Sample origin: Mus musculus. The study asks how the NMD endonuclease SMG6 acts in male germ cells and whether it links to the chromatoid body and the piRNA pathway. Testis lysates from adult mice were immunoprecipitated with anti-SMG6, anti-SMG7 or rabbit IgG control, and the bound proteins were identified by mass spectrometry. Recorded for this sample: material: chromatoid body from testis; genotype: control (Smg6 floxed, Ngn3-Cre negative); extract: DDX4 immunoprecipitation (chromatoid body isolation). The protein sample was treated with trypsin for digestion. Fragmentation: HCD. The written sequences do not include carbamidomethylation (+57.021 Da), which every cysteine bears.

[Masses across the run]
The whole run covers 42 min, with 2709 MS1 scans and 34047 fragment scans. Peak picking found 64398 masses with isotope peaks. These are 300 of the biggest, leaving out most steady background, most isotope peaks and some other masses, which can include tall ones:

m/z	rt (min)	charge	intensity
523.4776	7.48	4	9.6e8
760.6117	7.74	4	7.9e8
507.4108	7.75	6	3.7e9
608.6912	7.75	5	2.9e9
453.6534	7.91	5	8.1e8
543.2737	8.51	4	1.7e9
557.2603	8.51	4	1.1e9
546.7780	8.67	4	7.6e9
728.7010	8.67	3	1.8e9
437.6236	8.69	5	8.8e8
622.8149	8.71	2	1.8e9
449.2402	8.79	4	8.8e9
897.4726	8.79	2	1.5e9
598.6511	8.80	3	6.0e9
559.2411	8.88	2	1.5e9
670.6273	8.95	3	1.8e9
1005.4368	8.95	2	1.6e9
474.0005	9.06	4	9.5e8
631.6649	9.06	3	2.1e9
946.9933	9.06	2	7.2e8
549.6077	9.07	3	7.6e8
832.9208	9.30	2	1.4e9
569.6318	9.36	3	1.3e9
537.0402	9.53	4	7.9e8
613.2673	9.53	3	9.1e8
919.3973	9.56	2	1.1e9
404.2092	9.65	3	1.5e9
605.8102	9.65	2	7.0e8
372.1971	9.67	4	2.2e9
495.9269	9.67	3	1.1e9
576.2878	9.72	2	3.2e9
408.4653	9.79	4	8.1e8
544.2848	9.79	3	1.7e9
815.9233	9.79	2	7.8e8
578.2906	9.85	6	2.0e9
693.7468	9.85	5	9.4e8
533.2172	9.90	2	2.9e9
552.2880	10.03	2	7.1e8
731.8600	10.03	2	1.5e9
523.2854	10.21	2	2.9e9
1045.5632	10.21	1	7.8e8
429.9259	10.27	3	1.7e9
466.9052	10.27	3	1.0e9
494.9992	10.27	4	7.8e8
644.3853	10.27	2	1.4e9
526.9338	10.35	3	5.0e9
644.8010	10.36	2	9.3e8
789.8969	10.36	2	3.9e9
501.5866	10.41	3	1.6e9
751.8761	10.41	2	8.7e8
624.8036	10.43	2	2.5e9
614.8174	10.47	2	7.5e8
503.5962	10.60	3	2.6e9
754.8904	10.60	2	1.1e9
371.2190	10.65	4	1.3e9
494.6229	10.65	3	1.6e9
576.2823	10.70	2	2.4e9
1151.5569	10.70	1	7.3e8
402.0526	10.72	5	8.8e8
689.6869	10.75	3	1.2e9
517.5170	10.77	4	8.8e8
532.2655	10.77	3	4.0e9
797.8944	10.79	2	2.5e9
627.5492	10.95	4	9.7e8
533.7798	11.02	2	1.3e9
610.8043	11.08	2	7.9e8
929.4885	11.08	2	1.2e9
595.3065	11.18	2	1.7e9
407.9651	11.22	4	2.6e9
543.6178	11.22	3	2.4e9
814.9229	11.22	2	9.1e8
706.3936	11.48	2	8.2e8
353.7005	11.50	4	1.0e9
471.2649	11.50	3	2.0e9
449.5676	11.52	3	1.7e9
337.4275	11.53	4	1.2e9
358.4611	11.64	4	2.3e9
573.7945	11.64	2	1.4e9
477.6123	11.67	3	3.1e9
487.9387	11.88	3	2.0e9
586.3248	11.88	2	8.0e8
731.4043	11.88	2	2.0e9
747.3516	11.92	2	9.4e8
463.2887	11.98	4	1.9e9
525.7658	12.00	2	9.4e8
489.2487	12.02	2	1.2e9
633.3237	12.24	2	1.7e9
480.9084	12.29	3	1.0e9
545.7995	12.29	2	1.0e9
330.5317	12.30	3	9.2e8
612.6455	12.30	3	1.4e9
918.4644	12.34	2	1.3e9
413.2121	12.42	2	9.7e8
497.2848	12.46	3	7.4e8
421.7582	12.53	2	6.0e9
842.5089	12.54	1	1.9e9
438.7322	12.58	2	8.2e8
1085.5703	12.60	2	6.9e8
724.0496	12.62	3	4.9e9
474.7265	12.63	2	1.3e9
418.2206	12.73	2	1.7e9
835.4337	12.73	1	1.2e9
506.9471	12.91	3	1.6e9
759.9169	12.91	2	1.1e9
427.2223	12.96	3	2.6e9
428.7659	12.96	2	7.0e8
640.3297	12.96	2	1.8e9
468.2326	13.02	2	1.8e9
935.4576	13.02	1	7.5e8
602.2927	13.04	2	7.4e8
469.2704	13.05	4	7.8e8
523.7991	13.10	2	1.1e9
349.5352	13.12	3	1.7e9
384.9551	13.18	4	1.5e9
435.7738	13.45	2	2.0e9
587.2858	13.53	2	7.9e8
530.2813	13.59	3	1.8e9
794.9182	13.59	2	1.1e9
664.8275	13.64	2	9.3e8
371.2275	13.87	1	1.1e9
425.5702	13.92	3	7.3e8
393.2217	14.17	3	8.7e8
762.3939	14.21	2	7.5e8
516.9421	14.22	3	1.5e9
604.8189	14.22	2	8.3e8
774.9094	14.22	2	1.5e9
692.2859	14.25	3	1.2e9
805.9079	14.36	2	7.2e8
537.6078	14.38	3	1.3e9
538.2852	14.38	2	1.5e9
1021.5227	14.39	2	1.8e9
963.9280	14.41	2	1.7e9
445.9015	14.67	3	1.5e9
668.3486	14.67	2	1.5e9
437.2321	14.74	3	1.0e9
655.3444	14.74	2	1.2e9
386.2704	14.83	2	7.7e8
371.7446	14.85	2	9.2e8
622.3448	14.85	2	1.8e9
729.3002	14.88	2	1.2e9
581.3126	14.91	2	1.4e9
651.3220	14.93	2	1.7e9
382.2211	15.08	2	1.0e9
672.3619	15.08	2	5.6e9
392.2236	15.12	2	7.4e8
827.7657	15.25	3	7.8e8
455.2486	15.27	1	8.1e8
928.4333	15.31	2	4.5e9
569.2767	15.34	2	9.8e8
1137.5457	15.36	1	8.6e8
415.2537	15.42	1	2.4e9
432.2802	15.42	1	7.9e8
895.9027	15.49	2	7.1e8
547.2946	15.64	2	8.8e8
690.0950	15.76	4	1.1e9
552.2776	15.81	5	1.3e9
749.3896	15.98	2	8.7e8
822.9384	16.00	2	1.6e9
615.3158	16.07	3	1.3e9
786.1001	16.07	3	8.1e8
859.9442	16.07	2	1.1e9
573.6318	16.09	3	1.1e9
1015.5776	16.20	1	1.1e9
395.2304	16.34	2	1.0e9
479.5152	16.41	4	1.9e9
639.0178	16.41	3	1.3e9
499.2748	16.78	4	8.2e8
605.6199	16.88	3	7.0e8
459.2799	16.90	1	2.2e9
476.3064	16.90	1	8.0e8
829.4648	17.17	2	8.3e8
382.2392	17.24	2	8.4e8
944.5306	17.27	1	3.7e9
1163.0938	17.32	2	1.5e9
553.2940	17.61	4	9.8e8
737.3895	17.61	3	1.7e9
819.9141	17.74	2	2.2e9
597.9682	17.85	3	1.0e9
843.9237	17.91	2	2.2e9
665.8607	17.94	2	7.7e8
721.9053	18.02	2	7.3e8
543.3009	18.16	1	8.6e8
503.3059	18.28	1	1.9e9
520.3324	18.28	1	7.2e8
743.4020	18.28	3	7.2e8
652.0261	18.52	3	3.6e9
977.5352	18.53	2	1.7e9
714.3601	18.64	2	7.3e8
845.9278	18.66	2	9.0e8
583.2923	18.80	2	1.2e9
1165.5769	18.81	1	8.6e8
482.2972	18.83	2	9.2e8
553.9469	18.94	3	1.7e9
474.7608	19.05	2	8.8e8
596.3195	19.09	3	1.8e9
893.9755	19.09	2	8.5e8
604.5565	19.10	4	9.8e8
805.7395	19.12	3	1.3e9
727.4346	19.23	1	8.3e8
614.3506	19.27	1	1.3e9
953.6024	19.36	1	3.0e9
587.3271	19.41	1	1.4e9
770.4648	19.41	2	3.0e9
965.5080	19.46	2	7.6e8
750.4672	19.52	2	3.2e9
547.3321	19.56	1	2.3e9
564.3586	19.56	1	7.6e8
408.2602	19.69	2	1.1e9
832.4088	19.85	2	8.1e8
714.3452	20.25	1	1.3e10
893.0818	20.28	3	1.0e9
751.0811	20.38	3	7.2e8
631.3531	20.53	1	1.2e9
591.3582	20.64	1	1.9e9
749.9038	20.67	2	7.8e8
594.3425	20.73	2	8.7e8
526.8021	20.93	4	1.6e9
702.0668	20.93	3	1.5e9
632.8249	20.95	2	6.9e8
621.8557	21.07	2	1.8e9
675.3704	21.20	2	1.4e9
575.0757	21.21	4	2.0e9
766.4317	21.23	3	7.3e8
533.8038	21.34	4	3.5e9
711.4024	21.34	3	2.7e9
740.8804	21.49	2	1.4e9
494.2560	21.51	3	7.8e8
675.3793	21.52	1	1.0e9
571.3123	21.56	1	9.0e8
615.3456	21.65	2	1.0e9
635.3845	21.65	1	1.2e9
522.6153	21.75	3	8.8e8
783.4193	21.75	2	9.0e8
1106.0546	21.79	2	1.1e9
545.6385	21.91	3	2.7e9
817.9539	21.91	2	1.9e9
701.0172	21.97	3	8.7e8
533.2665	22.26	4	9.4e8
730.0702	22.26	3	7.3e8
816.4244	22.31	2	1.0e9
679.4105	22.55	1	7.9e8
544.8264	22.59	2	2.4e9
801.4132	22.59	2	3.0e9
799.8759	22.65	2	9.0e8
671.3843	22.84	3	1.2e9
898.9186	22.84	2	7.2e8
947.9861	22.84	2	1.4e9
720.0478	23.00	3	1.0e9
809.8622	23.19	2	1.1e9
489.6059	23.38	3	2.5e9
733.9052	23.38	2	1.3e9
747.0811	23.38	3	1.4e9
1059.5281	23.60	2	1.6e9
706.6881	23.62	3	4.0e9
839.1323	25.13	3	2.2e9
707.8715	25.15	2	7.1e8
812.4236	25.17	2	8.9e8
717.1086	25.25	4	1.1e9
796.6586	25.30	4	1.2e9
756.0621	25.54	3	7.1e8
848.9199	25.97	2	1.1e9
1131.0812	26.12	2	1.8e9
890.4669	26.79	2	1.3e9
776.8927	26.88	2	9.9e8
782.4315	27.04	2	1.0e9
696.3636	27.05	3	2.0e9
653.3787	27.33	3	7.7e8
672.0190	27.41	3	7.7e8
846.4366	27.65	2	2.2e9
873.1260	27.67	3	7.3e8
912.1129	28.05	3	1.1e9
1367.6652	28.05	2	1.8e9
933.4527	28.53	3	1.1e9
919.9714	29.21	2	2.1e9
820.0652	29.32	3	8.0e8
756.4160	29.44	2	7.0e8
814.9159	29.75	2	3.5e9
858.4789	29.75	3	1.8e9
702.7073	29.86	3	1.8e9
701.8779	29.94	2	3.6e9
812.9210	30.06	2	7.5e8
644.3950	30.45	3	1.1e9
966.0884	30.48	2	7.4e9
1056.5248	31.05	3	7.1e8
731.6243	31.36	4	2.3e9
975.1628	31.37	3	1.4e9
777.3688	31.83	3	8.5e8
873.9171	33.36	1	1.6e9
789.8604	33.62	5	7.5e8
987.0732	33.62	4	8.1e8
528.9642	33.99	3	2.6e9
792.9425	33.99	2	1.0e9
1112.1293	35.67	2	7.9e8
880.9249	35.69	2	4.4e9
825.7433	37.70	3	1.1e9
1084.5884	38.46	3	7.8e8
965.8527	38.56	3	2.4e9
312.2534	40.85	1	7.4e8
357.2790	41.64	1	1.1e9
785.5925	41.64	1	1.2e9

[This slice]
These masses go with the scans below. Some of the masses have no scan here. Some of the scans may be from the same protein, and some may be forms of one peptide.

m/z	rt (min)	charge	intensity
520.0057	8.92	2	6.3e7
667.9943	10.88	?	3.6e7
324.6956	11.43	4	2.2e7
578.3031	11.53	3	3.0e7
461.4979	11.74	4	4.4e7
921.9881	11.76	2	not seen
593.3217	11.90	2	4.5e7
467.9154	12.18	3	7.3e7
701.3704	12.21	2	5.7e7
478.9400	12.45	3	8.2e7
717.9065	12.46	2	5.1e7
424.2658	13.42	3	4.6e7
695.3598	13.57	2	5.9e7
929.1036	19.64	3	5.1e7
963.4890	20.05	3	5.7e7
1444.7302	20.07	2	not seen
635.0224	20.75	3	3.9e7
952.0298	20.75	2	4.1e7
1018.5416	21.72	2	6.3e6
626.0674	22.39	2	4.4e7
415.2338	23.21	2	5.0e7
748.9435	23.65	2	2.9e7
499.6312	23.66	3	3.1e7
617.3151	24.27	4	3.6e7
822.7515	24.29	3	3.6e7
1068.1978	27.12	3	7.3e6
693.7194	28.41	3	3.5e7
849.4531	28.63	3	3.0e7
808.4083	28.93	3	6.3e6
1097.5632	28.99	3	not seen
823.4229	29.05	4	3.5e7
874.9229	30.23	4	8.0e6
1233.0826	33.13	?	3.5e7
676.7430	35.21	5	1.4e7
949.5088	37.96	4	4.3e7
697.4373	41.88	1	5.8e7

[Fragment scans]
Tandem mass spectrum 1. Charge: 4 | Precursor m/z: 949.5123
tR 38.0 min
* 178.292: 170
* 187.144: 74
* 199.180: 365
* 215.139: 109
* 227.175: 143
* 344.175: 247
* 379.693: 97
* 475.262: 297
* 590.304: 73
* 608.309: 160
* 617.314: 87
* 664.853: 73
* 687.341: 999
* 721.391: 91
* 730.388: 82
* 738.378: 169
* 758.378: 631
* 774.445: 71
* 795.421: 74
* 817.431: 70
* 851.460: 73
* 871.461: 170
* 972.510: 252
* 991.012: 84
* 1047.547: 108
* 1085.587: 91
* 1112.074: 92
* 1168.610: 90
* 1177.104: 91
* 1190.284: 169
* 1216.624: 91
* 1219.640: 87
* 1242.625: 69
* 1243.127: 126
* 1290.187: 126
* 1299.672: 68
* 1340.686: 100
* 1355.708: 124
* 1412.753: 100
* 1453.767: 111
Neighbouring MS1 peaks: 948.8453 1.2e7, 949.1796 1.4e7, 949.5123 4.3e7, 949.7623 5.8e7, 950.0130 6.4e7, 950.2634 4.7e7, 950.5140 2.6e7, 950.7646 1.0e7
Annotated peaks:
* 475.262 = y(5)
* 687.341 = y(7) +PD
* 344.175 = y(7)²⁺
* 758.378 = y(8) +A
* 379.693 = y(8)²⁺
* 871.461 = y(9) +I
* 972.510 = y(10) +T
* 1085.587 = y(11) +I
* 1216.624 = y(12) +M
* 991.012 = y(19)²⁺
* 1047.547 = y(20)²⁺ +L
* 1112.074 = y(21)²⁺ +E
* 1168.610 = y(22)²⁺ +L
* 1190.284 = y(33)³⁺
* 227.175 = b(2) +LI
* 817.431 = b(7)
* 730.388 = b(13)²⁺
* 851.460 = b(15)²⁺ +LE
* 1290.187 = b(23)²⁺
* 1355.708 = b(24)²⁺ +M
* 721.391 = b(13)-H2O²⁺
* 1453.767 = b(26)-H2O²⁺
* 199.180 = a(2)
* 187.144 = int(LT-CO)
* 215.139 = int(LT)
Ranked matches:
* LIPNQNHLLDSLTLELQDVITHAMITIAPDGGVSR (0.90)

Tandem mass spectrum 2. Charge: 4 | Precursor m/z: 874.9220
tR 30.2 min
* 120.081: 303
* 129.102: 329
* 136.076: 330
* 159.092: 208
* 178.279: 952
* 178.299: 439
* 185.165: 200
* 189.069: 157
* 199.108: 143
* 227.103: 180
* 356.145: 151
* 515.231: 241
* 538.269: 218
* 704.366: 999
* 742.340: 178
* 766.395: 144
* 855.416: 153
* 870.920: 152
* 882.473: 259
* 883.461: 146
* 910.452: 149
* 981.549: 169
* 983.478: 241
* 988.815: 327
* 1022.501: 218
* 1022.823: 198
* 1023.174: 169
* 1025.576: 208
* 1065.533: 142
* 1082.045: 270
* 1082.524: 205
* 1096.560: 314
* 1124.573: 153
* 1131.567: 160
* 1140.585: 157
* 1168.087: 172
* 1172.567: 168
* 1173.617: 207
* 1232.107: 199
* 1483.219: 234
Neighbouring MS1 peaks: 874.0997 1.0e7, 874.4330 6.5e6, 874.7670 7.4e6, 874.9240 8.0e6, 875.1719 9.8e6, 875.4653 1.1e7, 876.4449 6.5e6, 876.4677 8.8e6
Annotated peaks:
* 704.366 = y(6)
* 910.452 = y(15)²⁺
* 1082.045 = y(18)²⁺ +TEL
* 1131.567 = y(19)²⁺ +V
* 988.815 = y(25)³⁺
* 1022.501 = y(26)³⁺ +T
* 189.069 = b(2) +MG
* 129.102 = y(1)-H2O
* 515.231 = b(6)-H2O
* 356.145 = int(PEE)
* 120.081 = imm(F)
* 136.076 = imm(Y)
* 159.092 = imm(W)
Ranked matches:
* MGTAATPEEFEAVTELKSHSWDYLVPMSELK (0.60)

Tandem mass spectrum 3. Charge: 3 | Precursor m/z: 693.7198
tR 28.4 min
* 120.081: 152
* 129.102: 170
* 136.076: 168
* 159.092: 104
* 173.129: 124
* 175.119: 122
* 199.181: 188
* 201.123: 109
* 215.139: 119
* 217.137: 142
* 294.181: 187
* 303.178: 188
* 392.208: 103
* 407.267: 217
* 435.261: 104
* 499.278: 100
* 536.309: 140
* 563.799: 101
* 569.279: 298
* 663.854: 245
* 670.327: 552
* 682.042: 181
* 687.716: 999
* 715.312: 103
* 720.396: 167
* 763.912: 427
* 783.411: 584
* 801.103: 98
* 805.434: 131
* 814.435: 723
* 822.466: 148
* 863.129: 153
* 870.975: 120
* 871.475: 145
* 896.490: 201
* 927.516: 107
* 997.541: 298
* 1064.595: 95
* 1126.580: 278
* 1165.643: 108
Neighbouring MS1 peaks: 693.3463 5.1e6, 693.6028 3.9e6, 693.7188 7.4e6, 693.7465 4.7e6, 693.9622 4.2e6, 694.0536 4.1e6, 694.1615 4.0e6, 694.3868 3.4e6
Annotated peaks:
* 175.119 = y(1) +R
* 303.178 = y(2) +Q
* 569.279 = y(4) +HE
* 670.327 = y(5) +T
* 783.411 = y(6) +L
* 392.208 = y(6)²⁺
* 896.490 = y(7) +I
* 997.541 = y(8) +T
* 499.278 = y(8)²⁺
* 1126.580 = y(9) +E
* 563.799 = y(9)²⁺
* 663.854 = y(11)²⁺ +SI
* 720.396 = y(12)²⁺ +L
* 763.912 = y(13)²⁺ +S
* 814.435 = y(14)²⁺ +T
* 870.975 = y(15)²⁺ +L
* 927.516 = y(16)²⁺ +L
* 805.434 = y(14)-H2O²⁺
* 435.261 = b(4)-NH3
* 536.309 = b(5)-NH3
* 822.466 = b(8)-H2O
* 1064.595 = b(10)-H2O
* 1165.643 = b(11)-H2O
* 687.716 = p-H2O³⁺
* 173.129 = int(SL-CO)
* 201.123 = int(SL)
* 215.139 = int(LT)
* 871.475 = y(15)²⁺ M+1
Ranked matches:
* QPLLTSLSIETILTHEQR (0.99)

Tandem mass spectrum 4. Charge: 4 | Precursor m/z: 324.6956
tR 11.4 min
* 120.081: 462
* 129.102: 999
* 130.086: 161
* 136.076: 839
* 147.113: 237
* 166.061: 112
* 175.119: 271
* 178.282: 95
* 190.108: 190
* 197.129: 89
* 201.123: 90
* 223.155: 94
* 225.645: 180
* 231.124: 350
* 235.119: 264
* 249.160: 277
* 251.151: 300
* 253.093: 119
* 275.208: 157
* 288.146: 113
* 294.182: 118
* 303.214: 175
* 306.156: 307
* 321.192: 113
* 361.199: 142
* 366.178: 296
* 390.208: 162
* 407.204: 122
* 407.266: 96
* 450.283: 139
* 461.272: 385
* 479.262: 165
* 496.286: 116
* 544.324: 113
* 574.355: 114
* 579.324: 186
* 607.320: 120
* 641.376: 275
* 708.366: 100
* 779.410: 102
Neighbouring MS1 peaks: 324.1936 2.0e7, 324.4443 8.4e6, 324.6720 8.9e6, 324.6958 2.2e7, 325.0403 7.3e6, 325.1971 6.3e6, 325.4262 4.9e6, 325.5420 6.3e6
Annotated peaks:
* 147.113 = y(1) +K
* 294.182 = y(2) +F
* 407.266 = y(3) +L
* 544.324 = y(4) +H
* 641.376 = y(5) +P
* 321.192 = y(5)²⁺
* 129.102 = y(1)-H2O
* 130.086 = y(1)-NH3
* 249.160 = a(2)
* 120.081 = imm(F)
* 136.076 = imm(Y)
Ranked matches:
* IYIKHPHLFK (0.99)

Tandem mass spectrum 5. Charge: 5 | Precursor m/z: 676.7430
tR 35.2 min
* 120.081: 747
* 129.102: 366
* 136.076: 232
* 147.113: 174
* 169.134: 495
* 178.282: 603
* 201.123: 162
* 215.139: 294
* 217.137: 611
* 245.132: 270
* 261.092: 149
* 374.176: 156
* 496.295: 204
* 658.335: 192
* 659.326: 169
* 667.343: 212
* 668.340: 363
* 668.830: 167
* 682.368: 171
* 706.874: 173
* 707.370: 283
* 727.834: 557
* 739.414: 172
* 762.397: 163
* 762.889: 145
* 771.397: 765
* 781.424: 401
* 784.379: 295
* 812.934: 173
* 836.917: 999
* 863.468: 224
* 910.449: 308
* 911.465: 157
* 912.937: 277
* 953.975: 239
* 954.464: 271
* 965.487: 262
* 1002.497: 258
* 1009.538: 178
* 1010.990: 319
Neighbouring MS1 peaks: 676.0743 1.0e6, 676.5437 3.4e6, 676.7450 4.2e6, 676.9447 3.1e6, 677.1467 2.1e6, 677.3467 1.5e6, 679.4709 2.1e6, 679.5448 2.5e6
Annotated peaks:
* 147.113 = y(1) +K
* 706.874 = y(11)²⁺
* 771.397 = y(12)²⁺ +E
* 836.917 = y(13)²⁺ +M
* 910.449 = y(14)²⁺ +F
* 953.975 = y(15)²⁺ +S
* 1010.990 = y(16)²⁺ +N
* 245.132 = b(2) +LM
* 374.176 = b(3) +E
* 129.102 = y(1)-H2O
* 762.397 = y(12)-H2O²⁺
* 762.889 = y(12)-NH3²⁺
* 217.137 = a(2)
* 201.123 = int(LS)
* 215.139 = int(TL)
* 261.092 = int(ME)
* 120.081 = imm(F)
* 707.370 = y(11)²⁺ M+1
Ranked matches:
* LMELSEEKATLLNSFMEAEHQIMLWEKK with an M+1 precursor (0.90)

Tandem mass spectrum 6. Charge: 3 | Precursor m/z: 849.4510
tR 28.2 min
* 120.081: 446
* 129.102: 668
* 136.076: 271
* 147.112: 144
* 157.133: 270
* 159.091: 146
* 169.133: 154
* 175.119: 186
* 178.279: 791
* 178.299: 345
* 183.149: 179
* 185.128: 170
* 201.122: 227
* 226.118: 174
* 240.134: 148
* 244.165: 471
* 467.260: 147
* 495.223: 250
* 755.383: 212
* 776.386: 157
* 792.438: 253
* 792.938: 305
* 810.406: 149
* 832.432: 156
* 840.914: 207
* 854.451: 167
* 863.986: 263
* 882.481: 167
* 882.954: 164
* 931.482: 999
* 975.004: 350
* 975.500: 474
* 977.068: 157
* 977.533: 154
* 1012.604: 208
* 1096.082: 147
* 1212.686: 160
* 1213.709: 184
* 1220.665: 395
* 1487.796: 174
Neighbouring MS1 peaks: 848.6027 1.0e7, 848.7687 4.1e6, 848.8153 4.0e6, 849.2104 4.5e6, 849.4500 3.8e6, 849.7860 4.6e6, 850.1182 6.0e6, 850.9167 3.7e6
Annotated peaks:
* 147.112 = y(1) +K
* 244.165 = y(2) +P
* 882.481 = y(8)
* 1220.665 = y(12)
* 854.451 = y(17)²⁺
* 882.954 = y(18)²⁺ +G
* 931.482 = y(19)²⁺ +P
* 975.004 = y(20)²⁺ +S
* 185.128 = b(2) +AL
* 129.102 = y(1)-H2O
* 467.260 = b(6)-H2O
* 157.133 = a(2)
* 226.118 = int(GPA)
* 120.081 = imm(F)
* 975.500 = y(20)²⁺ M+1
Ranked matches:
* ALGGSVLSPGPAGDFPGALHGLSMLPK (0.90)

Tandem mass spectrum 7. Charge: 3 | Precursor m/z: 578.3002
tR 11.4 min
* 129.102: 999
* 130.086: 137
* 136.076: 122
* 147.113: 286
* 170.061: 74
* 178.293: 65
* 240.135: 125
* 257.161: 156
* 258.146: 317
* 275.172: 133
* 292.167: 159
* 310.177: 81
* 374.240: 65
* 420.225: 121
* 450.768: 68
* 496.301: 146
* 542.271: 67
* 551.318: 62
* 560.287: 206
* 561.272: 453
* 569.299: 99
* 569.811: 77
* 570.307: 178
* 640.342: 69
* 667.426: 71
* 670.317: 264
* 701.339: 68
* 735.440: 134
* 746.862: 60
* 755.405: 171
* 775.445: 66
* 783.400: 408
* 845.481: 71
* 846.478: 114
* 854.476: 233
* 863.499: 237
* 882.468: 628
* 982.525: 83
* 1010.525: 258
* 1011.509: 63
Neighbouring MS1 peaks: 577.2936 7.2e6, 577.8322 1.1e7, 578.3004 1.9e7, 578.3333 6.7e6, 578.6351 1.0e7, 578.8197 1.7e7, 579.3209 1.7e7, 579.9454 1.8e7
Annotated peaks:
* 147.113 = y(1) +K
* 775.445 = y(6)
* 701.339 = b(6)
* 129.102 = y(1)-H2O
* 130.086 = y(1)-NH3
Ranked matches:
* KITDDQQESLNKWK (0.60)

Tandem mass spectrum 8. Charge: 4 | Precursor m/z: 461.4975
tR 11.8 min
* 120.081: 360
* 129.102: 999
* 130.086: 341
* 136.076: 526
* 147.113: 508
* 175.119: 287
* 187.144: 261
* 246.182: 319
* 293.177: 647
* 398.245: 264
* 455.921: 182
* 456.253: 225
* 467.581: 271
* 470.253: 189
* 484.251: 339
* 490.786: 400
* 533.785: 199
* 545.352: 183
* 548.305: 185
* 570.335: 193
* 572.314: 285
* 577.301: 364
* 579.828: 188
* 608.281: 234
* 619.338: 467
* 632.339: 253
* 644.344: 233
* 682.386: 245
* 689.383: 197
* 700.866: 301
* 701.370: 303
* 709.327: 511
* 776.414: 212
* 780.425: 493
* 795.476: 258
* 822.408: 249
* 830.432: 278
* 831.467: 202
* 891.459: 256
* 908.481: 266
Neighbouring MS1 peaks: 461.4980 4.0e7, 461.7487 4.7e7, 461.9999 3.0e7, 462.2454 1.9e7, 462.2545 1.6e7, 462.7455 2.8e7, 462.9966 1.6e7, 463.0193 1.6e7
Annotated peaks:
* 147.113 = y(1) +K
* 246.182 = y(2) +V
* 780.425 = y(6)
* 908.481 = y(7) +Q
* 632.339 = y(11)²⁺
* 700.866 = y(12)²⁺ +H
* 467.581 = y(12)³⁺
* 577.301 = y(15)³⁺ +TDI
* 822.408 = b(8)
* 129.102 = y(1)-H2O
* 130.086 = y(1)-NH3
* 891.459 = y(7)-NH3
* 187.144 = a(2)
* 136.076 = imm(Y)
* 701.370 = y(12)²⁺ M+1
Ranked matches:
* LTDIHGNALQYNKEVK (0.99)

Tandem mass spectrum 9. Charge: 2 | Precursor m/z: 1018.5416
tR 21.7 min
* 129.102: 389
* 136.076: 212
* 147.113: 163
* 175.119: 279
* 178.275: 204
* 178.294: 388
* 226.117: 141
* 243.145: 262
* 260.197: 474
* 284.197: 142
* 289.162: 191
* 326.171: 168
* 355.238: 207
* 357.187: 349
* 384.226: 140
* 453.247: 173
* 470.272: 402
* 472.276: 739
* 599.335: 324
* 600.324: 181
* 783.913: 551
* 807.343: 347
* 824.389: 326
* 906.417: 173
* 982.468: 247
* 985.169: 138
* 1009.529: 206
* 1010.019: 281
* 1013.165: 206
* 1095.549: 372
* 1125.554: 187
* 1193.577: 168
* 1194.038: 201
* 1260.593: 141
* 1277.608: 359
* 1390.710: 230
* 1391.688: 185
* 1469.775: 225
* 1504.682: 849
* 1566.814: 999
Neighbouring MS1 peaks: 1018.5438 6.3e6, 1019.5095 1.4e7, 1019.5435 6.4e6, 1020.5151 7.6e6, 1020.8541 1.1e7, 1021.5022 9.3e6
Annotated peaks:
* 147.113 = y(1) +K
* 260.197 = y(2) +I
* 472.276 = y(4) +PD
* 1469.775 = y(13)
* 1566.814 = y(14) +P
* 783.913 = y(14)²⁺
* 243.145 = b(2) +NK
* 357.187 = b(3) +N
* 470.272 = b(4) +L
* 129.102 = y(1)-H2O
* 226.117 = b(2)-NH3
* 453.247 = b(4)-NH3
* 326.171 = int(LPD)
Ranked matches:
* NKNLPPQEQMISALPDIK (0.90)

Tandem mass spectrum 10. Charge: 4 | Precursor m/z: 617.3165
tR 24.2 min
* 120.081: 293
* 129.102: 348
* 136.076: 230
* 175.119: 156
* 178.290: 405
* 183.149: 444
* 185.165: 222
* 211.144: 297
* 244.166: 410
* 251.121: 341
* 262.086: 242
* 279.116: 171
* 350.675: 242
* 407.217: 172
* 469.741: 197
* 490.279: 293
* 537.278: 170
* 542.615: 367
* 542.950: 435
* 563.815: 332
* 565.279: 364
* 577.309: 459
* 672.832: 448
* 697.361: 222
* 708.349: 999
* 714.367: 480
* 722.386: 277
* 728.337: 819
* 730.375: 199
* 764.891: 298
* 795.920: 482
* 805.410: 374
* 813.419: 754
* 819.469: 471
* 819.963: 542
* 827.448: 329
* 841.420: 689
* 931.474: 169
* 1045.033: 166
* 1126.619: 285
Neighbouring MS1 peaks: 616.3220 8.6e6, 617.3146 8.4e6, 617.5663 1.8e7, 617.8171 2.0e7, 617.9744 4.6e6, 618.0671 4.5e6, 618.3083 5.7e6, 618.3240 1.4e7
Annotated peaks:
* 175.119 = y(1) +R
* 490.279 = y(4) +PAF
* 577.309 = y(5) +S
* 714.367 = y(6) +H
* 827.448 = y(7) +L
* 672.832 = y(12)²⁺
* 708.349 = y(13)²⁺ +A
* 764.891 = y(14)²⁺ +L
* 813.419 = y(15)²⁺ +P
* 542.615 = y(15)³⁺
* 565.279 = b(6)
* 728.337 = b(7) +Y
* 841.420 = b(8) +L
* 469.741 = b(9)²⁺ +P
* 537.278 = a(6)
* 183.149 = int(LP-CO)
* 211.144 = int(LP)
* 120.081 = imm(F)
* 136.076 = imm(Y)
* 542.950 = y(15)³⁺ M+1
Ranked matches:
* GAAHDIYLPLASEDSVLHSPAFR (0.99)

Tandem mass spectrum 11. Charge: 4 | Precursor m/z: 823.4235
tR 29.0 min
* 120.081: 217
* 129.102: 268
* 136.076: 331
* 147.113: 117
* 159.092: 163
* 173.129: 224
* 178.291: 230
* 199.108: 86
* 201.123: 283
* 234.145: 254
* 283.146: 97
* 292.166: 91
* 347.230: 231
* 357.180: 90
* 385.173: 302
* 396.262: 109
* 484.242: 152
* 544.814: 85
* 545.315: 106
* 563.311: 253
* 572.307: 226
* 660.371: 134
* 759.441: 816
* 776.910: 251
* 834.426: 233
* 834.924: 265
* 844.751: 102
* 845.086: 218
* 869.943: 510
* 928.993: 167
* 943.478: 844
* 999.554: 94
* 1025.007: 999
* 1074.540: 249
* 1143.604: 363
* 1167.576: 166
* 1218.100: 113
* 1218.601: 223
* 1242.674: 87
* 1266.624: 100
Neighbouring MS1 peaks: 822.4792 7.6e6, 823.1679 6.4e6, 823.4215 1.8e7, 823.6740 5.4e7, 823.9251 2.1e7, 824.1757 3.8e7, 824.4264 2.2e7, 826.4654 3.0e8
Annotated peaks:
* 147.113 = y(1) +K
* 234.145 = y(2) +S
* 347.230 = y(3) +L
* 834.426 = y(15)²⁺
* 943.478 = y(17)²⁺ +FA
* 1025.007 = y(18)²⁺ +Y
* 1074.540 = y(19)²⁺ +V
* 1167.576 = y(21)²⁺ +GE
* 1218.100 = y(22)²⁺ +T
* 1266.624 = y(23)²⁺ +P
* 844.751 = y(23)³⁺
* 201.123 = b(2) +VT
* 660.371 = b(6)
* 759.441 = b(7) +V
* 1143.604 = b(11)
* 572.307 = b(11)²⁺
* 1242.674 = b(12) +V
* 776.910 = b(14)²⁺ +YF
* 869.943 = b(16)²⁺ +AD
* 129.102 = y(1)-H2O
* 173.129 = a(2)
* 199.108 = int(PT)
* 292.166 = int(YK)
* 385.173 = int(PTGE)
* 396.262 = int(KAPV)
* 484.242 = int(PTGEV)
* 120.081 = imm(F)
* 136.076 = imm(Y)
* 159.092 = imm(W)
* 834.924 = y(15)²⁺ M+1
* 845.086 = y(23)³⁺ M+1
* 1218.601 = y(22)²⁺ M+1
Ranked matches:
* VTYKAPVPTGEVYFADSFDRGSLSGWILSK (0.99)

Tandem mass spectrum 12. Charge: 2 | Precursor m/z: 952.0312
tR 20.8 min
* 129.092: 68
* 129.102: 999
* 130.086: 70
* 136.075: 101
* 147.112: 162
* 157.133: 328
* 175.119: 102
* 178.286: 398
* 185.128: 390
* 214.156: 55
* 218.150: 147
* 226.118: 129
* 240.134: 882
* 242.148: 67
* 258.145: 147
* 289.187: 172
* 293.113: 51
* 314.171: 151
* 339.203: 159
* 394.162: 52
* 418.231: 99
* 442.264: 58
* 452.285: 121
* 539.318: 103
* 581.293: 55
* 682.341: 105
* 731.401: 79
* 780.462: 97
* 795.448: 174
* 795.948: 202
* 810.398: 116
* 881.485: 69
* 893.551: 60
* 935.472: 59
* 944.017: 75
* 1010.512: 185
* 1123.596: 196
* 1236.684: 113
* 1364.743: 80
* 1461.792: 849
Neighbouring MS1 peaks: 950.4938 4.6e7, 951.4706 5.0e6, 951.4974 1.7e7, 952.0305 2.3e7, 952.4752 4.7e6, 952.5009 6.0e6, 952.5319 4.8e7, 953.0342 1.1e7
Annotated peaks:
* 147.112 = y(1) +K
* 218.150 = y(2) +A
* 289.187 = y(3) +A
* 418.231 = y(4) +E
* 581.293 = y(5) +Y
* 682.341 = y(6) +T
* 810.398 = y(7) +Q
* 1010.512 = y(9) +SL
* 1123.596 = y(10) +L
* 1236.684 = y(11) +L
* 1364.743 = y(12) +Q
* 1461.792 = y(13) +P
* 731.401 = y(13)²⁺
* 795.448 = y(14)²⁺ +K
* 185.128 = b(2) +AL
* 314.171 = b(3) +E
* 442.264 = b(4) +K
* 539.318 = b(5) +P
* 780.462 = b(7) +QL
* 893.551 = b(8) +L
* 129.102 = y(1)-H2O
* 130.086 = y(1)-NH3
* 157.133 = a(2)
* 214.156 = int(QL-CO)
* 226.118 = int(PQ)
* 240.134 = int(EK-H2O)
* 242.148 = int(QL)
* 258.145 = int(EK)
* 293.113 = int(YE)
* 339.203 = int(PQL)
* 394.162 = int(TYE)
* 452.285 = int(PQLL)
* 136.075 = imm(Y)
* 795.948 = y(14)²⁺ M+1
Ranked matches:
* ALEKPQLLSLQTYEAAK (0.99)

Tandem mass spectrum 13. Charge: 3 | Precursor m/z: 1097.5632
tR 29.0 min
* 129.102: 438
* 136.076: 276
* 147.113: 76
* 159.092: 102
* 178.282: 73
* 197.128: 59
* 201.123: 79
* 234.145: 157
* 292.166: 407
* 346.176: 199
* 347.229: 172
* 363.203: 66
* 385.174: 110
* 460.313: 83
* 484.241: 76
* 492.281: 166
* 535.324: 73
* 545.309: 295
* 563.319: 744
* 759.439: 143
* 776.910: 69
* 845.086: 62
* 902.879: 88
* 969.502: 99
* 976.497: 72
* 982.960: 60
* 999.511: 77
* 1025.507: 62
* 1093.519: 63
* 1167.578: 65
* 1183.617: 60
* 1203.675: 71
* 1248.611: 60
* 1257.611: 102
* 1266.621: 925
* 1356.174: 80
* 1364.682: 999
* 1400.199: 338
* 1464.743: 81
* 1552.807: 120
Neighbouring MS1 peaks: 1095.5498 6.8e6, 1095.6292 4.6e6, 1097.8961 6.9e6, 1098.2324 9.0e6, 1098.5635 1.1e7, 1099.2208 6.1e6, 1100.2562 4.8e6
Same neutral mass as scan 11, in a different charge state and at about the same time. The peaks in common include scan 11's b(2), b(7), b(14)²⁺, y(1), y(2), y(3), y(21)²⁺ and y(23)²⁺.
Annotated peaks:
* 147.113 = y(1) +K
* 234.145 = y(2) +S
* 347.229 = y(3) +L
* 460.313 = y(4) +I
* 1203.675 = y(11)
* 1167.578 = y(21)²⁺
* 1266.621 = y(23)²⁺ +PT
* 1364.682 = y(25)²⁺ +PV
* 1400.199 = y(26)²⁺ +A
* 976.497 = y(27)³⁺ +K
* 201.123 = b(2) +VT
* 492.281 = b(4) +YK
* 563.319 = b(5) +A
* 759.439 = b(7) +PV
* 1552.807 = b(14)
* 776.910 = b(14)²⁺
* 129.102 = y(1)-H2O
* 1257.611 = y(23)-H2O²⁺
* 1356.174 = y(25)-NH3²⁺
* 346.176 = b(3)-H2O
* 545.309 = b(5)-H2O
* 535.324 = a(5)
* 197.128 = int(PV)
* 292.166 = int(YK)
* 363.203 = int(YKA)
* 385.174 = int(PTGE)
* 484.241 = int(PTGEV)
* 136.076 = imm(Y)
* 159.092 = imm(W)
Ranked matches:
* VTYKAPVPTGEVYFADSFDRGSLSGWILSK (0.90)

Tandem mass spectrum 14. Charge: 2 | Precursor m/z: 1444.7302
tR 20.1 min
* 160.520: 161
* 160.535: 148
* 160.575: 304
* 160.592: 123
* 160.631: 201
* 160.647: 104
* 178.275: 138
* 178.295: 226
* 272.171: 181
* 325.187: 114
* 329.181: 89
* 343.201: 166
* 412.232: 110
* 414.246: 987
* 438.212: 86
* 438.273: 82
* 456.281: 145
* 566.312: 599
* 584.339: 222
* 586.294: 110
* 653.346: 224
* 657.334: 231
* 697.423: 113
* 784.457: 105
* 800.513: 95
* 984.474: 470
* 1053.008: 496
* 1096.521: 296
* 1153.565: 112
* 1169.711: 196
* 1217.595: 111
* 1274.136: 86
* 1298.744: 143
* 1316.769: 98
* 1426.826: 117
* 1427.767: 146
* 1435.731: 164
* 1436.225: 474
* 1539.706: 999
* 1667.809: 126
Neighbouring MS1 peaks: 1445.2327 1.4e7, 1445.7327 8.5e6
Annotated peaks:
* 272.171 = y(2) +PR
* 414.246 = y(4) +AA
* 586.294 = y(6) +GD
* 657.334 = y(7) +A
* 984.474 = y(10) +PTE
* 1539.706 = y(16)
* 1667.809 = y(17) +K
* 1053.008 = y(21)²⁺
* 1096.521 = y(22)²⁺ +S
* 343.201 = b(4)
* 456.281 = b(5) +L
* 584.339 = b(6) +Q
* 697.423 = b(7) +I
* 784.457 = b(8) +S
* 325.187 = b(4)-H2O
* 438.273 = b(5)-H2O
* 1435.731 = p-H2O²⁺
* 1436.225 = p-NH3²⁺
* 329.181 = int(SLQ)
* 412.232 = int(PWK)
* 438.212 = int(PGPW)
* 566.312 = int(PGPWK)
Ranked matches:
* LAASLQISPGPWKPSGGQEPTEAGDAAPR (0.90)

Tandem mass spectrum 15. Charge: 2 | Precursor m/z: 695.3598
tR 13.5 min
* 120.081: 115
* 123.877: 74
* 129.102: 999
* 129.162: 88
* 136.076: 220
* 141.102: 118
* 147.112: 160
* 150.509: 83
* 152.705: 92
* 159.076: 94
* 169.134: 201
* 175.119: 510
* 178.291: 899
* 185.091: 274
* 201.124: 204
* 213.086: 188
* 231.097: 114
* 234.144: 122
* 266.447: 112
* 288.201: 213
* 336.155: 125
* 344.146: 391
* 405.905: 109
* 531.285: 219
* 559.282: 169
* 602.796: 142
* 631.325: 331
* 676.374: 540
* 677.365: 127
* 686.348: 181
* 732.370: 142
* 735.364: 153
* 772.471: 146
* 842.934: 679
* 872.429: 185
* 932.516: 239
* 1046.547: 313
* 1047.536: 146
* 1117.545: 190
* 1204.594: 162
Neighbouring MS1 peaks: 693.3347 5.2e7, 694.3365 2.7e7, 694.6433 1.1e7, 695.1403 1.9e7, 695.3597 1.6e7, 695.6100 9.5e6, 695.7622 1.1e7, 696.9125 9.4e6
Annotated peaks:
* 175.119 = y(1) +R
* 288.201 = y(2) +I
* 531.285 = y(4) +NE
* 772.471 = y(6) +LK
* 932.516 = y(7) +C
* 1046.547 = y(8) +N
* 231.097 = b(2) +ET
* 213.086 = b(2)-H2O
* 686.348 = p-H2O²⁺
Ranked matches:
* ETINCLKNEIR (0.99)

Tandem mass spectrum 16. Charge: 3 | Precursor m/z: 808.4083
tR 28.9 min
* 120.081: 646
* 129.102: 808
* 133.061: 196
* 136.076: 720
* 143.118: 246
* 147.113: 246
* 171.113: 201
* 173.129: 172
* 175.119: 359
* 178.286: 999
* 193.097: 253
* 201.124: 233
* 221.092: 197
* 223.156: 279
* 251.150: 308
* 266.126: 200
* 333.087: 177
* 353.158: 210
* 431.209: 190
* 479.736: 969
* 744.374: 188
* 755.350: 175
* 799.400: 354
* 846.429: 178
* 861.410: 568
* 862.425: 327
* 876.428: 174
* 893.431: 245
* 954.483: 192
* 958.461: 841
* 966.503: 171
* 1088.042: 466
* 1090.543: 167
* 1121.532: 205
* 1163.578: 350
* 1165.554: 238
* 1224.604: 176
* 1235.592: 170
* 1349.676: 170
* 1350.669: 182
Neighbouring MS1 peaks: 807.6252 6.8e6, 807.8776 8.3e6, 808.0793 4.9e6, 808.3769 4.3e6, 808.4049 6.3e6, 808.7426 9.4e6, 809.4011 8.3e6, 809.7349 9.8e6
Annotated peaks:
* 147.113 = y(1) +K
* 861.410 = y(8)
* 431.209 = y(8)²⁺
* 958.461 = y(9) +P
* 479.736 = y(9)²⁺
* 1121.532 = y(10) +Y
* 171.113 = b(2) +LG
* 1090.543 = b(10)
* 129.102 = y(1)-H2O
* 143.118 = a(2)
* 120.081 = imm(F)
* 136.076 = imm(Y)
Ranked matches:
* LGSLADEFKELVYPPGYNPEGK (0.90)

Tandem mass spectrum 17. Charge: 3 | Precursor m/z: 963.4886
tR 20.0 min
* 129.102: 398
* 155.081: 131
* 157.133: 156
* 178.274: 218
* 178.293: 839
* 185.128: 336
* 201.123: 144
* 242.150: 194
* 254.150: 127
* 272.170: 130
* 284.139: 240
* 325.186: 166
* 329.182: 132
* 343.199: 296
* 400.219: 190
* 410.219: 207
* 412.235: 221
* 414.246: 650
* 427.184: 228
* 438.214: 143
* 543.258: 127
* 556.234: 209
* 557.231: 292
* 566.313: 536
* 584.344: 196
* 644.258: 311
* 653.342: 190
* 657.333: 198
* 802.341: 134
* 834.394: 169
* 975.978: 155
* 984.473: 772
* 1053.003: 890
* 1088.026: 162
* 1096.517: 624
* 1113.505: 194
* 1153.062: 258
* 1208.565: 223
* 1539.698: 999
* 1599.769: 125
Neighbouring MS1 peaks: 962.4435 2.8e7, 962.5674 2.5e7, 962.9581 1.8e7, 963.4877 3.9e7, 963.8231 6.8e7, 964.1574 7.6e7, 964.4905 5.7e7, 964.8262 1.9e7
Same neutral mass as scan 14, in a different charge state and at about the same time. The peaks in common include that scan's b(6), y(2), y(4), y(7), y(10), y(16), y(21)²⁺ and y(22)²⁺.
Annotated peaks:
* 272.170 = y(2) +PR
* 414.246 = y(4) +AA
* 657.333 = y(7) +AGD
* 984.473 = y(10) +PTE
* 1113.505 = y(11) +E
* 1539.698 = y(16)
* 834.394 = y(17)²⁺ +K
* 975.978 = y(19)²⁺ +PW
* 1053.003 = y(21)²⁺ +PG
* 1096.517 = y(22)²⁺ +S
* 1153.062 = y(23)²⁺ +I
* 185.128 = b(2) +LA
* 343.199 = b(4) +AS
* 584.344 = b(6) +LQ
* 1088.026 = y(22)-NH3²⁺
* 1208.565 = y(24)-NH3²⁺
* 325.186 = b(4)-H2O
* 157.133 = a(2)
* 155.081 = int(PG)
* 201.123 = int(SL)
* 242.150 = int(LQ)
* 284.139 = int(PW)
* 329.182 = int(SLQ)
* 400.219 = int(ASLQ)
* 412.235 = int(PWK)
* 438.214 = int(PGPW)
* 556.234 = int(PSGGQE)
* 653.342 = int(PWKPSG)
Ranked matches:
* LAASLQISPGPWKPSGGQEPTEAGDAAPR (0.90)

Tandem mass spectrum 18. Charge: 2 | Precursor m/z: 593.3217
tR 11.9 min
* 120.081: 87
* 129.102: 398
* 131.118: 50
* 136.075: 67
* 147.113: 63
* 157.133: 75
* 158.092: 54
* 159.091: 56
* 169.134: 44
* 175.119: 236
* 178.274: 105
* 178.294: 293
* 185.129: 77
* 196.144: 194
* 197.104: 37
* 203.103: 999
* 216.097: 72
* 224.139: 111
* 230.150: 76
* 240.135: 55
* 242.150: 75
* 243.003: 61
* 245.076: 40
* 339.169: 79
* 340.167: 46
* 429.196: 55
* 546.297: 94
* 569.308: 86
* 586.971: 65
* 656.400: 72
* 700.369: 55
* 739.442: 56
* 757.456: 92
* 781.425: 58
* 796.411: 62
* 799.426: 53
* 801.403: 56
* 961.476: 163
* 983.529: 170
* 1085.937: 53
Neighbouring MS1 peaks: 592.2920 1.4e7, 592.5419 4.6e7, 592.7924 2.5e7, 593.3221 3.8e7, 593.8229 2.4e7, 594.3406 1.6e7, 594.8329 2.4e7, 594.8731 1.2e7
Annotated peaks:
* 203.103 = y(2) +PS
* 429.196 = y(4) +PE
* 185.129 = b(2) +IA
* 656.400 = b(6)
* 757.456 = b(7) +T
* 983.529 = b(9) +PE
* 739.442 = b(7)-H2O
* 157.133 = a(2)
Ranked matches:
* IATKLETPEPS (0.90)

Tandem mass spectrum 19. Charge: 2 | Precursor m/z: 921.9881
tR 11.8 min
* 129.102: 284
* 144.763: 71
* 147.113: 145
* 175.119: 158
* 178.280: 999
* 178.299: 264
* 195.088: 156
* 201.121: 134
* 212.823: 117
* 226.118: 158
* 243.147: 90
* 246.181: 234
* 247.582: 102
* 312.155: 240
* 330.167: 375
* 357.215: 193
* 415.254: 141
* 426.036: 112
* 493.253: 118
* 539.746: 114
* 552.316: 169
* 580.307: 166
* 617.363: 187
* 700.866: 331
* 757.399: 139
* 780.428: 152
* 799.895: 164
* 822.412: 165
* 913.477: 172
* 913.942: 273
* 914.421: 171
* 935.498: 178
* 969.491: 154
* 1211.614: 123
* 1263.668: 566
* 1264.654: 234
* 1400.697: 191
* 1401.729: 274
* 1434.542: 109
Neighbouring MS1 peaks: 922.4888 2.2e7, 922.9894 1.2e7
The same neutral mass as scan 8, in a different charge state and at about the same time. Recurring here: that scan's b(8), y(1), y(2), y(6) and y(12)²⁺.
Annotated peaks:
* 147.113 = y(1) +K
* 246.181 = y(2) +V
* 617.363 = y(5) +NKE
* 780.428 = y(6) +Y
* 1263.668 = y(11)
* 700.866 = y(12)²⁺ +H
* 330.167 = b(3) +LTD
* 580.307 = b(5) +IH
* 822.412 = b(8) +GNA
* 935.498 = b(9) +L
* 129.102 = y(1)-H2O
* 357.215 = y(3)-H2O
* 312.155 = b(3)-H2O
* 552.316 = a(5)
* 913.477 = p-NH3²⁺
Ranked matches:
* LTDIHGNALQYNKEVK (0.99)

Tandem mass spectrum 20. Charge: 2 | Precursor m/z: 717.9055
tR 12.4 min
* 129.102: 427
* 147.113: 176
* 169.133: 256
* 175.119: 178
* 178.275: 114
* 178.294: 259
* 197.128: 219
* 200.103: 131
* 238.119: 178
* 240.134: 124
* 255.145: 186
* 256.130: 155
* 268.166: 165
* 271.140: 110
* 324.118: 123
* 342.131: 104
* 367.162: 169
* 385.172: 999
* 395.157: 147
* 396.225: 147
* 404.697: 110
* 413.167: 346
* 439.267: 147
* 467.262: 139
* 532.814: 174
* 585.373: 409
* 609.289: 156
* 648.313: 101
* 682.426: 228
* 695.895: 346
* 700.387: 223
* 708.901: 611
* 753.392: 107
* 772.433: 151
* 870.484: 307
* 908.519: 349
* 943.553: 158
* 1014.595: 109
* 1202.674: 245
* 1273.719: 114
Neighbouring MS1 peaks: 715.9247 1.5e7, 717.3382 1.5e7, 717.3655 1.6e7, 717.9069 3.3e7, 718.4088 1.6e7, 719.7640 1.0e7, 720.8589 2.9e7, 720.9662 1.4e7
Annotated peaks:
* 175.119 = y(1) +R
* 585.373 = y(5)
* 682.426 = y(6) +P
* 908.519 = y(8) +PE
* 532.814 = y(9)²⁺ +R
* 753.392 = b(6)
* 255.145 = y(2)-NH3
* 708.901 = p-H2O²⁺
Ranked matches:
* QLERPEPLVTPR (0.90)

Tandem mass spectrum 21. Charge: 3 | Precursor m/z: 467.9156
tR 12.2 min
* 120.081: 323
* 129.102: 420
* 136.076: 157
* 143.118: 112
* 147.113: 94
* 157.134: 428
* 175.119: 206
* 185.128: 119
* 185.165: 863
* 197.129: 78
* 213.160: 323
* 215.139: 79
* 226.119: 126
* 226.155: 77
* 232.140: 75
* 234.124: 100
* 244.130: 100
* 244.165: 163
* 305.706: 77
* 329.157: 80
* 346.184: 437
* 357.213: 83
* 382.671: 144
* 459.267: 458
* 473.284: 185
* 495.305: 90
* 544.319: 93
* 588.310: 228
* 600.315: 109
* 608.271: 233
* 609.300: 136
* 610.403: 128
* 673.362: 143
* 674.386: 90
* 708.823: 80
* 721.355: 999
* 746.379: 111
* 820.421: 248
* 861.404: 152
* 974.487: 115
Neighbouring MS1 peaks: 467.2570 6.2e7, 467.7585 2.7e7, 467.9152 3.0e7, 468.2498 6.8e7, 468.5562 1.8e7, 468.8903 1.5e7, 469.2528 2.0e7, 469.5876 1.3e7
Annotated peaks:
* 175.119 = y(1) +R
* 232.140 = y(2) +G
* 346.184 = y(3) +N
* 459.267 = y(4) +I
* 588.310 = y(5) +E
* 746.379 = y(7) +GT
* 861.404 = y(8) +D
* 974.487 = y(9) +L
* 185.128 = b(2) +AL
* 329.157 = y(3)-NH3
* 157.134 = a(2)
* 357.213 = int(LDK)
Ranked matches:
* ALDKLDGTEINGR (0.99)

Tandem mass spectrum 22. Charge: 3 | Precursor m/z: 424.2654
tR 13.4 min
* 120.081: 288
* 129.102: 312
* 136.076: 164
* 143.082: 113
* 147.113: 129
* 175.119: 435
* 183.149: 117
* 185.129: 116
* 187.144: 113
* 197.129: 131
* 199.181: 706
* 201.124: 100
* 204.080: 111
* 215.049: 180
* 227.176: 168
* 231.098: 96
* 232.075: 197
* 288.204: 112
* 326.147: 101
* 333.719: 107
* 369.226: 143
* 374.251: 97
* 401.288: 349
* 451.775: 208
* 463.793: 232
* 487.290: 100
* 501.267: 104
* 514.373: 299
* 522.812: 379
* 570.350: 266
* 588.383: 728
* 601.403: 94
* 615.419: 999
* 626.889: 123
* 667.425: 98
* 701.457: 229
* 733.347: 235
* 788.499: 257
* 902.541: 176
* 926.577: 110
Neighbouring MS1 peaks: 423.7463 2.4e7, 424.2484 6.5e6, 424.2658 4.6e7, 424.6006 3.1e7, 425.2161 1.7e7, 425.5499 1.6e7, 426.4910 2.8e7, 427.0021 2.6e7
Annotated peaks:
* 175.119 = y(1) +R
* 374.251 = y(3) +AK
* 588.383 = y(5) +TL
* 788.499 = y(7) +SI
* 902.541 = y(8) +N
* 451.775 = y(8)²⁺
* 487.290 = y(9)²⁺ +A
* 522.812 = y(10)²⁺ +A
* 227.176 = b(2) +II
* 570.350 = y(11)-H2O²⁺
* 199.181 = a(2)
* 143.082 = int(AA)
* 185.129 = int(IA)
* 201.124 = int(SI)
Ranked matches:
* IIAANSITLAKR (0.99)

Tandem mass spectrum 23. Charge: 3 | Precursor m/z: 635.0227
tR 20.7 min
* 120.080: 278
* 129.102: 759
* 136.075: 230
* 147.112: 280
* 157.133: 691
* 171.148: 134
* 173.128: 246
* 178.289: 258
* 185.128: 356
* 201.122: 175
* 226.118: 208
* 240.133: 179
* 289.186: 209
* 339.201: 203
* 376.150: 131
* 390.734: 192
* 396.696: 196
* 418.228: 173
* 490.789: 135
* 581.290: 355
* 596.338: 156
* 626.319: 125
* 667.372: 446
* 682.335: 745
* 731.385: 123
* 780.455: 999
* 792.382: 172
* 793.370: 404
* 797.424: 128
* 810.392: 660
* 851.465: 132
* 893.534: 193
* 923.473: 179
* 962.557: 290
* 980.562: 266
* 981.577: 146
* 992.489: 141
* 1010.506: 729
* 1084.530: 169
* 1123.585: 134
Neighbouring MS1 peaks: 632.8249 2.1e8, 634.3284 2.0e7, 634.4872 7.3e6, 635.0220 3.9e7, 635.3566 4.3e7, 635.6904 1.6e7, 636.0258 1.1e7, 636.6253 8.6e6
The same neutral mass as scan 12, at another charge and at about the same time. Shared peaks include that scan's y(3), y(4), y(5), y(6), y(7), y(9), y(10) and y(13)²⁺.
Annotated peaks:
* 147.112 = y(1) +K
* 289.186 = y(3) +AA
* 418.228 = y(4) +E
* 581.290 = y(5) +Y
* 682.335 = y(6) +T
* 810.392 = y(7) +Q
* 923.473 = y(8) +L
* 1010.506 = y(9) +S
* 1123.585 = y(10) +L
* 731.385 = y(13)²⁺ +PQL
* 185.128 = b(2) +AL
* 667.372 = b(6)
* 780.455 = b(7) +L
* 390.734 = b(7)²⁺
* 893.534 = b(8) +L
* 980.562 = b(9) +S
* 490.789 = b(9)²⁺
* 129.102 = y(1)-H2O
* 201.122 = y(2)-NH3
* 792.382 = y(7)-H2O
* 793.370 = y(7)-NH3
* 396.696 = y(7)-H2O²⁺
* 992.489 = y(9)-H2O
* 851.465 = y(15)-NH3²⁺
* 962.557 = b(9)-H2O
* 157.133 = a(2)
* 226.118 = int(PQ)
* 339.201 = int(PQL)
* 136.075 = imm(Y)
Ranked matches:
* ALEKPQLLSLQTYEAAK (0.99)

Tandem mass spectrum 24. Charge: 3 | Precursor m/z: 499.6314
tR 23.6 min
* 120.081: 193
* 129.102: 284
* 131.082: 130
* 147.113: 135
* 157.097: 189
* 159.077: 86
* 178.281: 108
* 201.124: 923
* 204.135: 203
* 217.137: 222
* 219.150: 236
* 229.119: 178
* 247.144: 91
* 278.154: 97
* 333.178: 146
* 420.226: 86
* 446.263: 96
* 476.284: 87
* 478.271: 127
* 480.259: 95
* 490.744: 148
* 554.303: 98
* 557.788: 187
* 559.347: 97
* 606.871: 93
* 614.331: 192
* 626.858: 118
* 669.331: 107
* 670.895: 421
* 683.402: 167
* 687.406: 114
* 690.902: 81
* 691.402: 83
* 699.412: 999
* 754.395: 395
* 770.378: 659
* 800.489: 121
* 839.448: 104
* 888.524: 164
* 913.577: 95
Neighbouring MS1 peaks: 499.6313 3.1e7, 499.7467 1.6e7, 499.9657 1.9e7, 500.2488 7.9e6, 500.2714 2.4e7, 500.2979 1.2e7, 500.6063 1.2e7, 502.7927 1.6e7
Annotated peaks:
* 147.113 = y(1) +K
* 204.135 = y(2) +G
* 333.178 = y(3) +E
* 446.263 = y(4) +I
* 559.347 = y(5) +L
* 687.406 = y(6) +Q
* 800.489 = y(7) +I
* 913.577 = y(8) +I
* 606.871 = y(11)²⁺ +GNK
* 670.895 = y(13)²⁺ +GA
* 699.412 = y(14)²⁺ +G
* 157.097 = b(2) +VG
* 690.902 = y(14)-NH3²⁺
* 129.102 = a(2)
* 691.402 = y(14)-NH3²⁺ M+1
Ranked matches:
* VGGAGNKIIQLIEGK (0.99)

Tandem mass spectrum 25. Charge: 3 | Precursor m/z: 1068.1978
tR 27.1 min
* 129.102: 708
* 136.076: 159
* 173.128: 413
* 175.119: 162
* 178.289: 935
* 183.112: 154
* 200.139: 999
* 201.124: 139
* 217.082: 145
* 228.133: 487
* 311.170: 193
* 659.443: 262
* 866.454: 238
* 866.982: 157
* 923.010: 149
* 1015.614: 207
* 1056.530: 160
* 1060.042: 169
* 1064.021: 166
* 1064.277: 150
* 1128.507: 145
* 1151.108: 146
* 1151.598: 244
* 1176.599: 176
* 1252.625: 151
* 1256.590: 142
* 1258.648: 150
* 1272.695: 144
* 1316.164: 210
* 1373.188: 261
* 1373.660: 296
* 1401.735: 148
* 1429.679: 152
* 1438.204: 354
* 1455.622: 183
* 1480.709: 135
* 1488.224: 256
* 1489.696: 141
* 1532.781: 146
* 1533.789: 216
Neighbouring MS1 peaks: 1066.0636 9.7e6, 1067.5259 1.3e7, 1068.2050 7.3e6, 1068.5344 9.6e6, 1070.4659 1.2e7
Annotated peaks:
* 659.443 = y(6)
* 1015.614 = y(10)
* 1272.695 = y(12) +EQ
* 1401.735 = y(13) +E
* 1532.781 = y(14) +M
* 866.454 = y(16)²⁺ +AK
* 923.010 = y(17)²⁺ +I
* 1151.108 = y(21)²⁺
* 1258.648 = y(23)²⁺ +SQ
* 1373.188 = y(25)²⁺ +DN
* 1488.224 = y(27)²⁺ +TE
* 228.133 = b(2) +NL
* 129.102 = y(1)-H2O
* 311.170 = b(3)-H2O
* 200.139 = a(2)
* 1533.789 = y(14) M+1
Ranked matches:
* NLTEDNSQNQDVIAKMEEQGLADASLLKK (0.90)

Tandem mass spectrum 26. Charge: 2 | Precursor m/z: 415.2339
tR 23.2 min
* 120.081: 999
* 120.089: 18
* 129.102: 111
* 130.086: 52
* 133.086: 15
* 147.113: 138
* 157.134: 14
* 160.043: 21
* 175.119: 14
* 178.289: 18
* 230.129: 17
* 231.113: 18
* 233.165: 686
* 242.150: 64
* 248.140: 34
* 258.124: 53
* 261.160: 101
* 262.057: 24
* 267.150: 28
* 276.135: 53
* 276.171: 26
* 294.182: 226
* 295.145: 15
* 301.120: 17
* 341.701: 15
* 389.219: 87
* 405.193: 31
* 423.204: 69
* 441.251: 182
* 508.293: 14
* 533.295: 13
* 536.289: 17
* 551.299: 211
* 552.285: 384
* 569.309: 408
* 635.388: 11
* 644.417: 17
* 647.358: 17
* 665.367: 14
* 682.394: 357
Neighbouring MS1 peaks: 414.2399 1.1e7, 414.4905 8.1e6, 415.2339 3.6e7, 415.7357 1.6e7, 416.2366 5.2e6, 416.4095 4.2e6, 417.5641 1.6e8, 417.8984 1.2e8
Annotated peaks:
* 147.113 = y(1) +K
* 294.182 = y(2) +F
* 441.251 = y(3) +F
* 242.150 = b(3) +GIA
* 389.219 = b(4) +F
* 536.289 = b(5) +F
* 129.102 = y(1)-H2O
* 130.086 = y(1)-NH3
* 276.171 = y(2)-H2O
* 508.293 = a(5)
* 120.081 = imm(F)
Ranked matches:
* GIAFFFK (0.90)

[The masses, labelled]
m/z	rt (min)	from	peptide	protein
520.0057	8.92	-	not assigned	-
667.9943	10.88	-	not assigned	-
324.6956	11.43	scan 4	IYIKHPHLFK	Dnttip1
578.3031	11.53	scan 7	KITDDQQESLNKWK (uncertain)	Ssb, if the peptide is right
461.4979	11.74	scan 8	LTDIHGNALQYNKEVK	Bpnt1
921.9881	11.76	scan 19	LTDIHGNALQYNKEVK	Bpnt1
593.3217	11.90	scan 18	IATKLETPEPS	Ccdc40
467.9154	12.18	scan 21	ALDKLDGTEINGR	Srsf6
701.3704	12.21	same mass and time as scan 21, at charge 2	ALDKLDGTEINGR	Srsf6
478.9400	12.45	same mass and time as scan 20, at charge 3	QLERPEPLVTPR	Adad2
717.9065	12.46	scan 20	QLERPEPLVTPR	Adad2
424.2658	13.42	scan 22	IIAANSITLAKR	Impa1
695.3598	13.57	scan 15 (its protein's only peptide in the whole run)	ETINCLKNEIR	Yeats4 (rests on one peptide)
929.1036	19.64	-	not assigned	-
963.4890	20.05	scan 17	LAASLQISPGPWKPSGGQEPTEAGDAAPR	Adad2
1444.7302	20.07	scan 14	LAASLQISPGPWKPSGGQEPTEAGDAAPR	Adad2
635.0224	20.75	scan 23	ALEKPQLLSLQTYEAAK	Adad2
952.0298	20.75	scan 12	ALEKPQLLSLQTYEAAK	Adad2
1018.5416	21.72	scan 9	NKNLPPQEQMISALPDIK	Ppm1g
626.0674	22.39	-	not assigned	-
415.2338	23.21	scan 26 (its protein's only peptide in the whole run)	GIAFFFK	Mmp20 (rests on one peptide)
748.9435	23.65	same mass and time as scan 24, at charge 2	VGGAGNKIIQLIEGK	Bpnt1
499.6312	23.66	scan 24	VGGAGNKIIQLIEGK	Bpnt1
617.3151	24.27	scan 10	GAAHDIYLPLASEDSVLHSPAFR	Adad2
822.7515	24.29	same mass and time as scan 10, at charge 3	GAAHDIYLPLASEDSVLHSPAFR	Adad2
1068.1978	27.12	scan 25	NLTEDNSQNQDVIAKMEEQGLADASLLKK	Atxn10
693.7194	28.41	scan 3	QPLLTSLSIETILTHEQR	Adad2
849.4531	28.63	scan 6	ALGGSVLSPGPAGDFPGALHGLSMLPK	Adad2
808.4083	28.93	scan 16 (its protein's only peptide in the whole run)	LGSLADEFKELVYPPGYNPEGK	Xrcc6 (rests on one peptide)
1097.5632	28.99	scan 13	VTYKAPVPTGEVYFADSFDRGSLSGWILSK	Canx
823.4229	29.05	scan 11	VTYKAPVPTGEVYFADSFDRGSLSGWILSK	Canx
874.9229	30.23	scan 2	MGTAATPEEFEAVTELKSHSWDYLVPMSELK (uncertain)	Allc, if the peptide is right
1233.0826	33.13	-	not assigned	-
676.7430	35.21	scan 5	LMELSEEKATLLNSFMEAEHQIMLWEKK with an M+1 precursor	Ccdc40
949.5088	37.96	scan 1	LIPNQNHLLDSLTLELQDVITHAMITIAPDGGVSR	Allc
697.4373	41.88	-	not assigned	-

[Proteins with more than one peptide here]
- Scans 3, 6, 10, 12, 14, 17, 20 and 23: 6 peptides of Adenosine deaminase domain-containing protein 2 (Adad2, Q9D5P4). These scans cover residues 14-42, 61-87, 160-189, 323-345 and 511-527 of its 561 residues.
- Scans 5 and 18: 2 peptides of Coiled-coil domain-containing protein 40 (Ccdc40, Q8BI79). These scans cover residues 936-963 and 1182-1192 of its 1192 residues.
- Scans 8, 19 and 24: 2 peptides of 3'(2'),5'-bisphosphate nucleotidase 1 (Bpnt1, Q9Z0S1). These scans cover residues 218-232 and 262-277 of its 308 residues.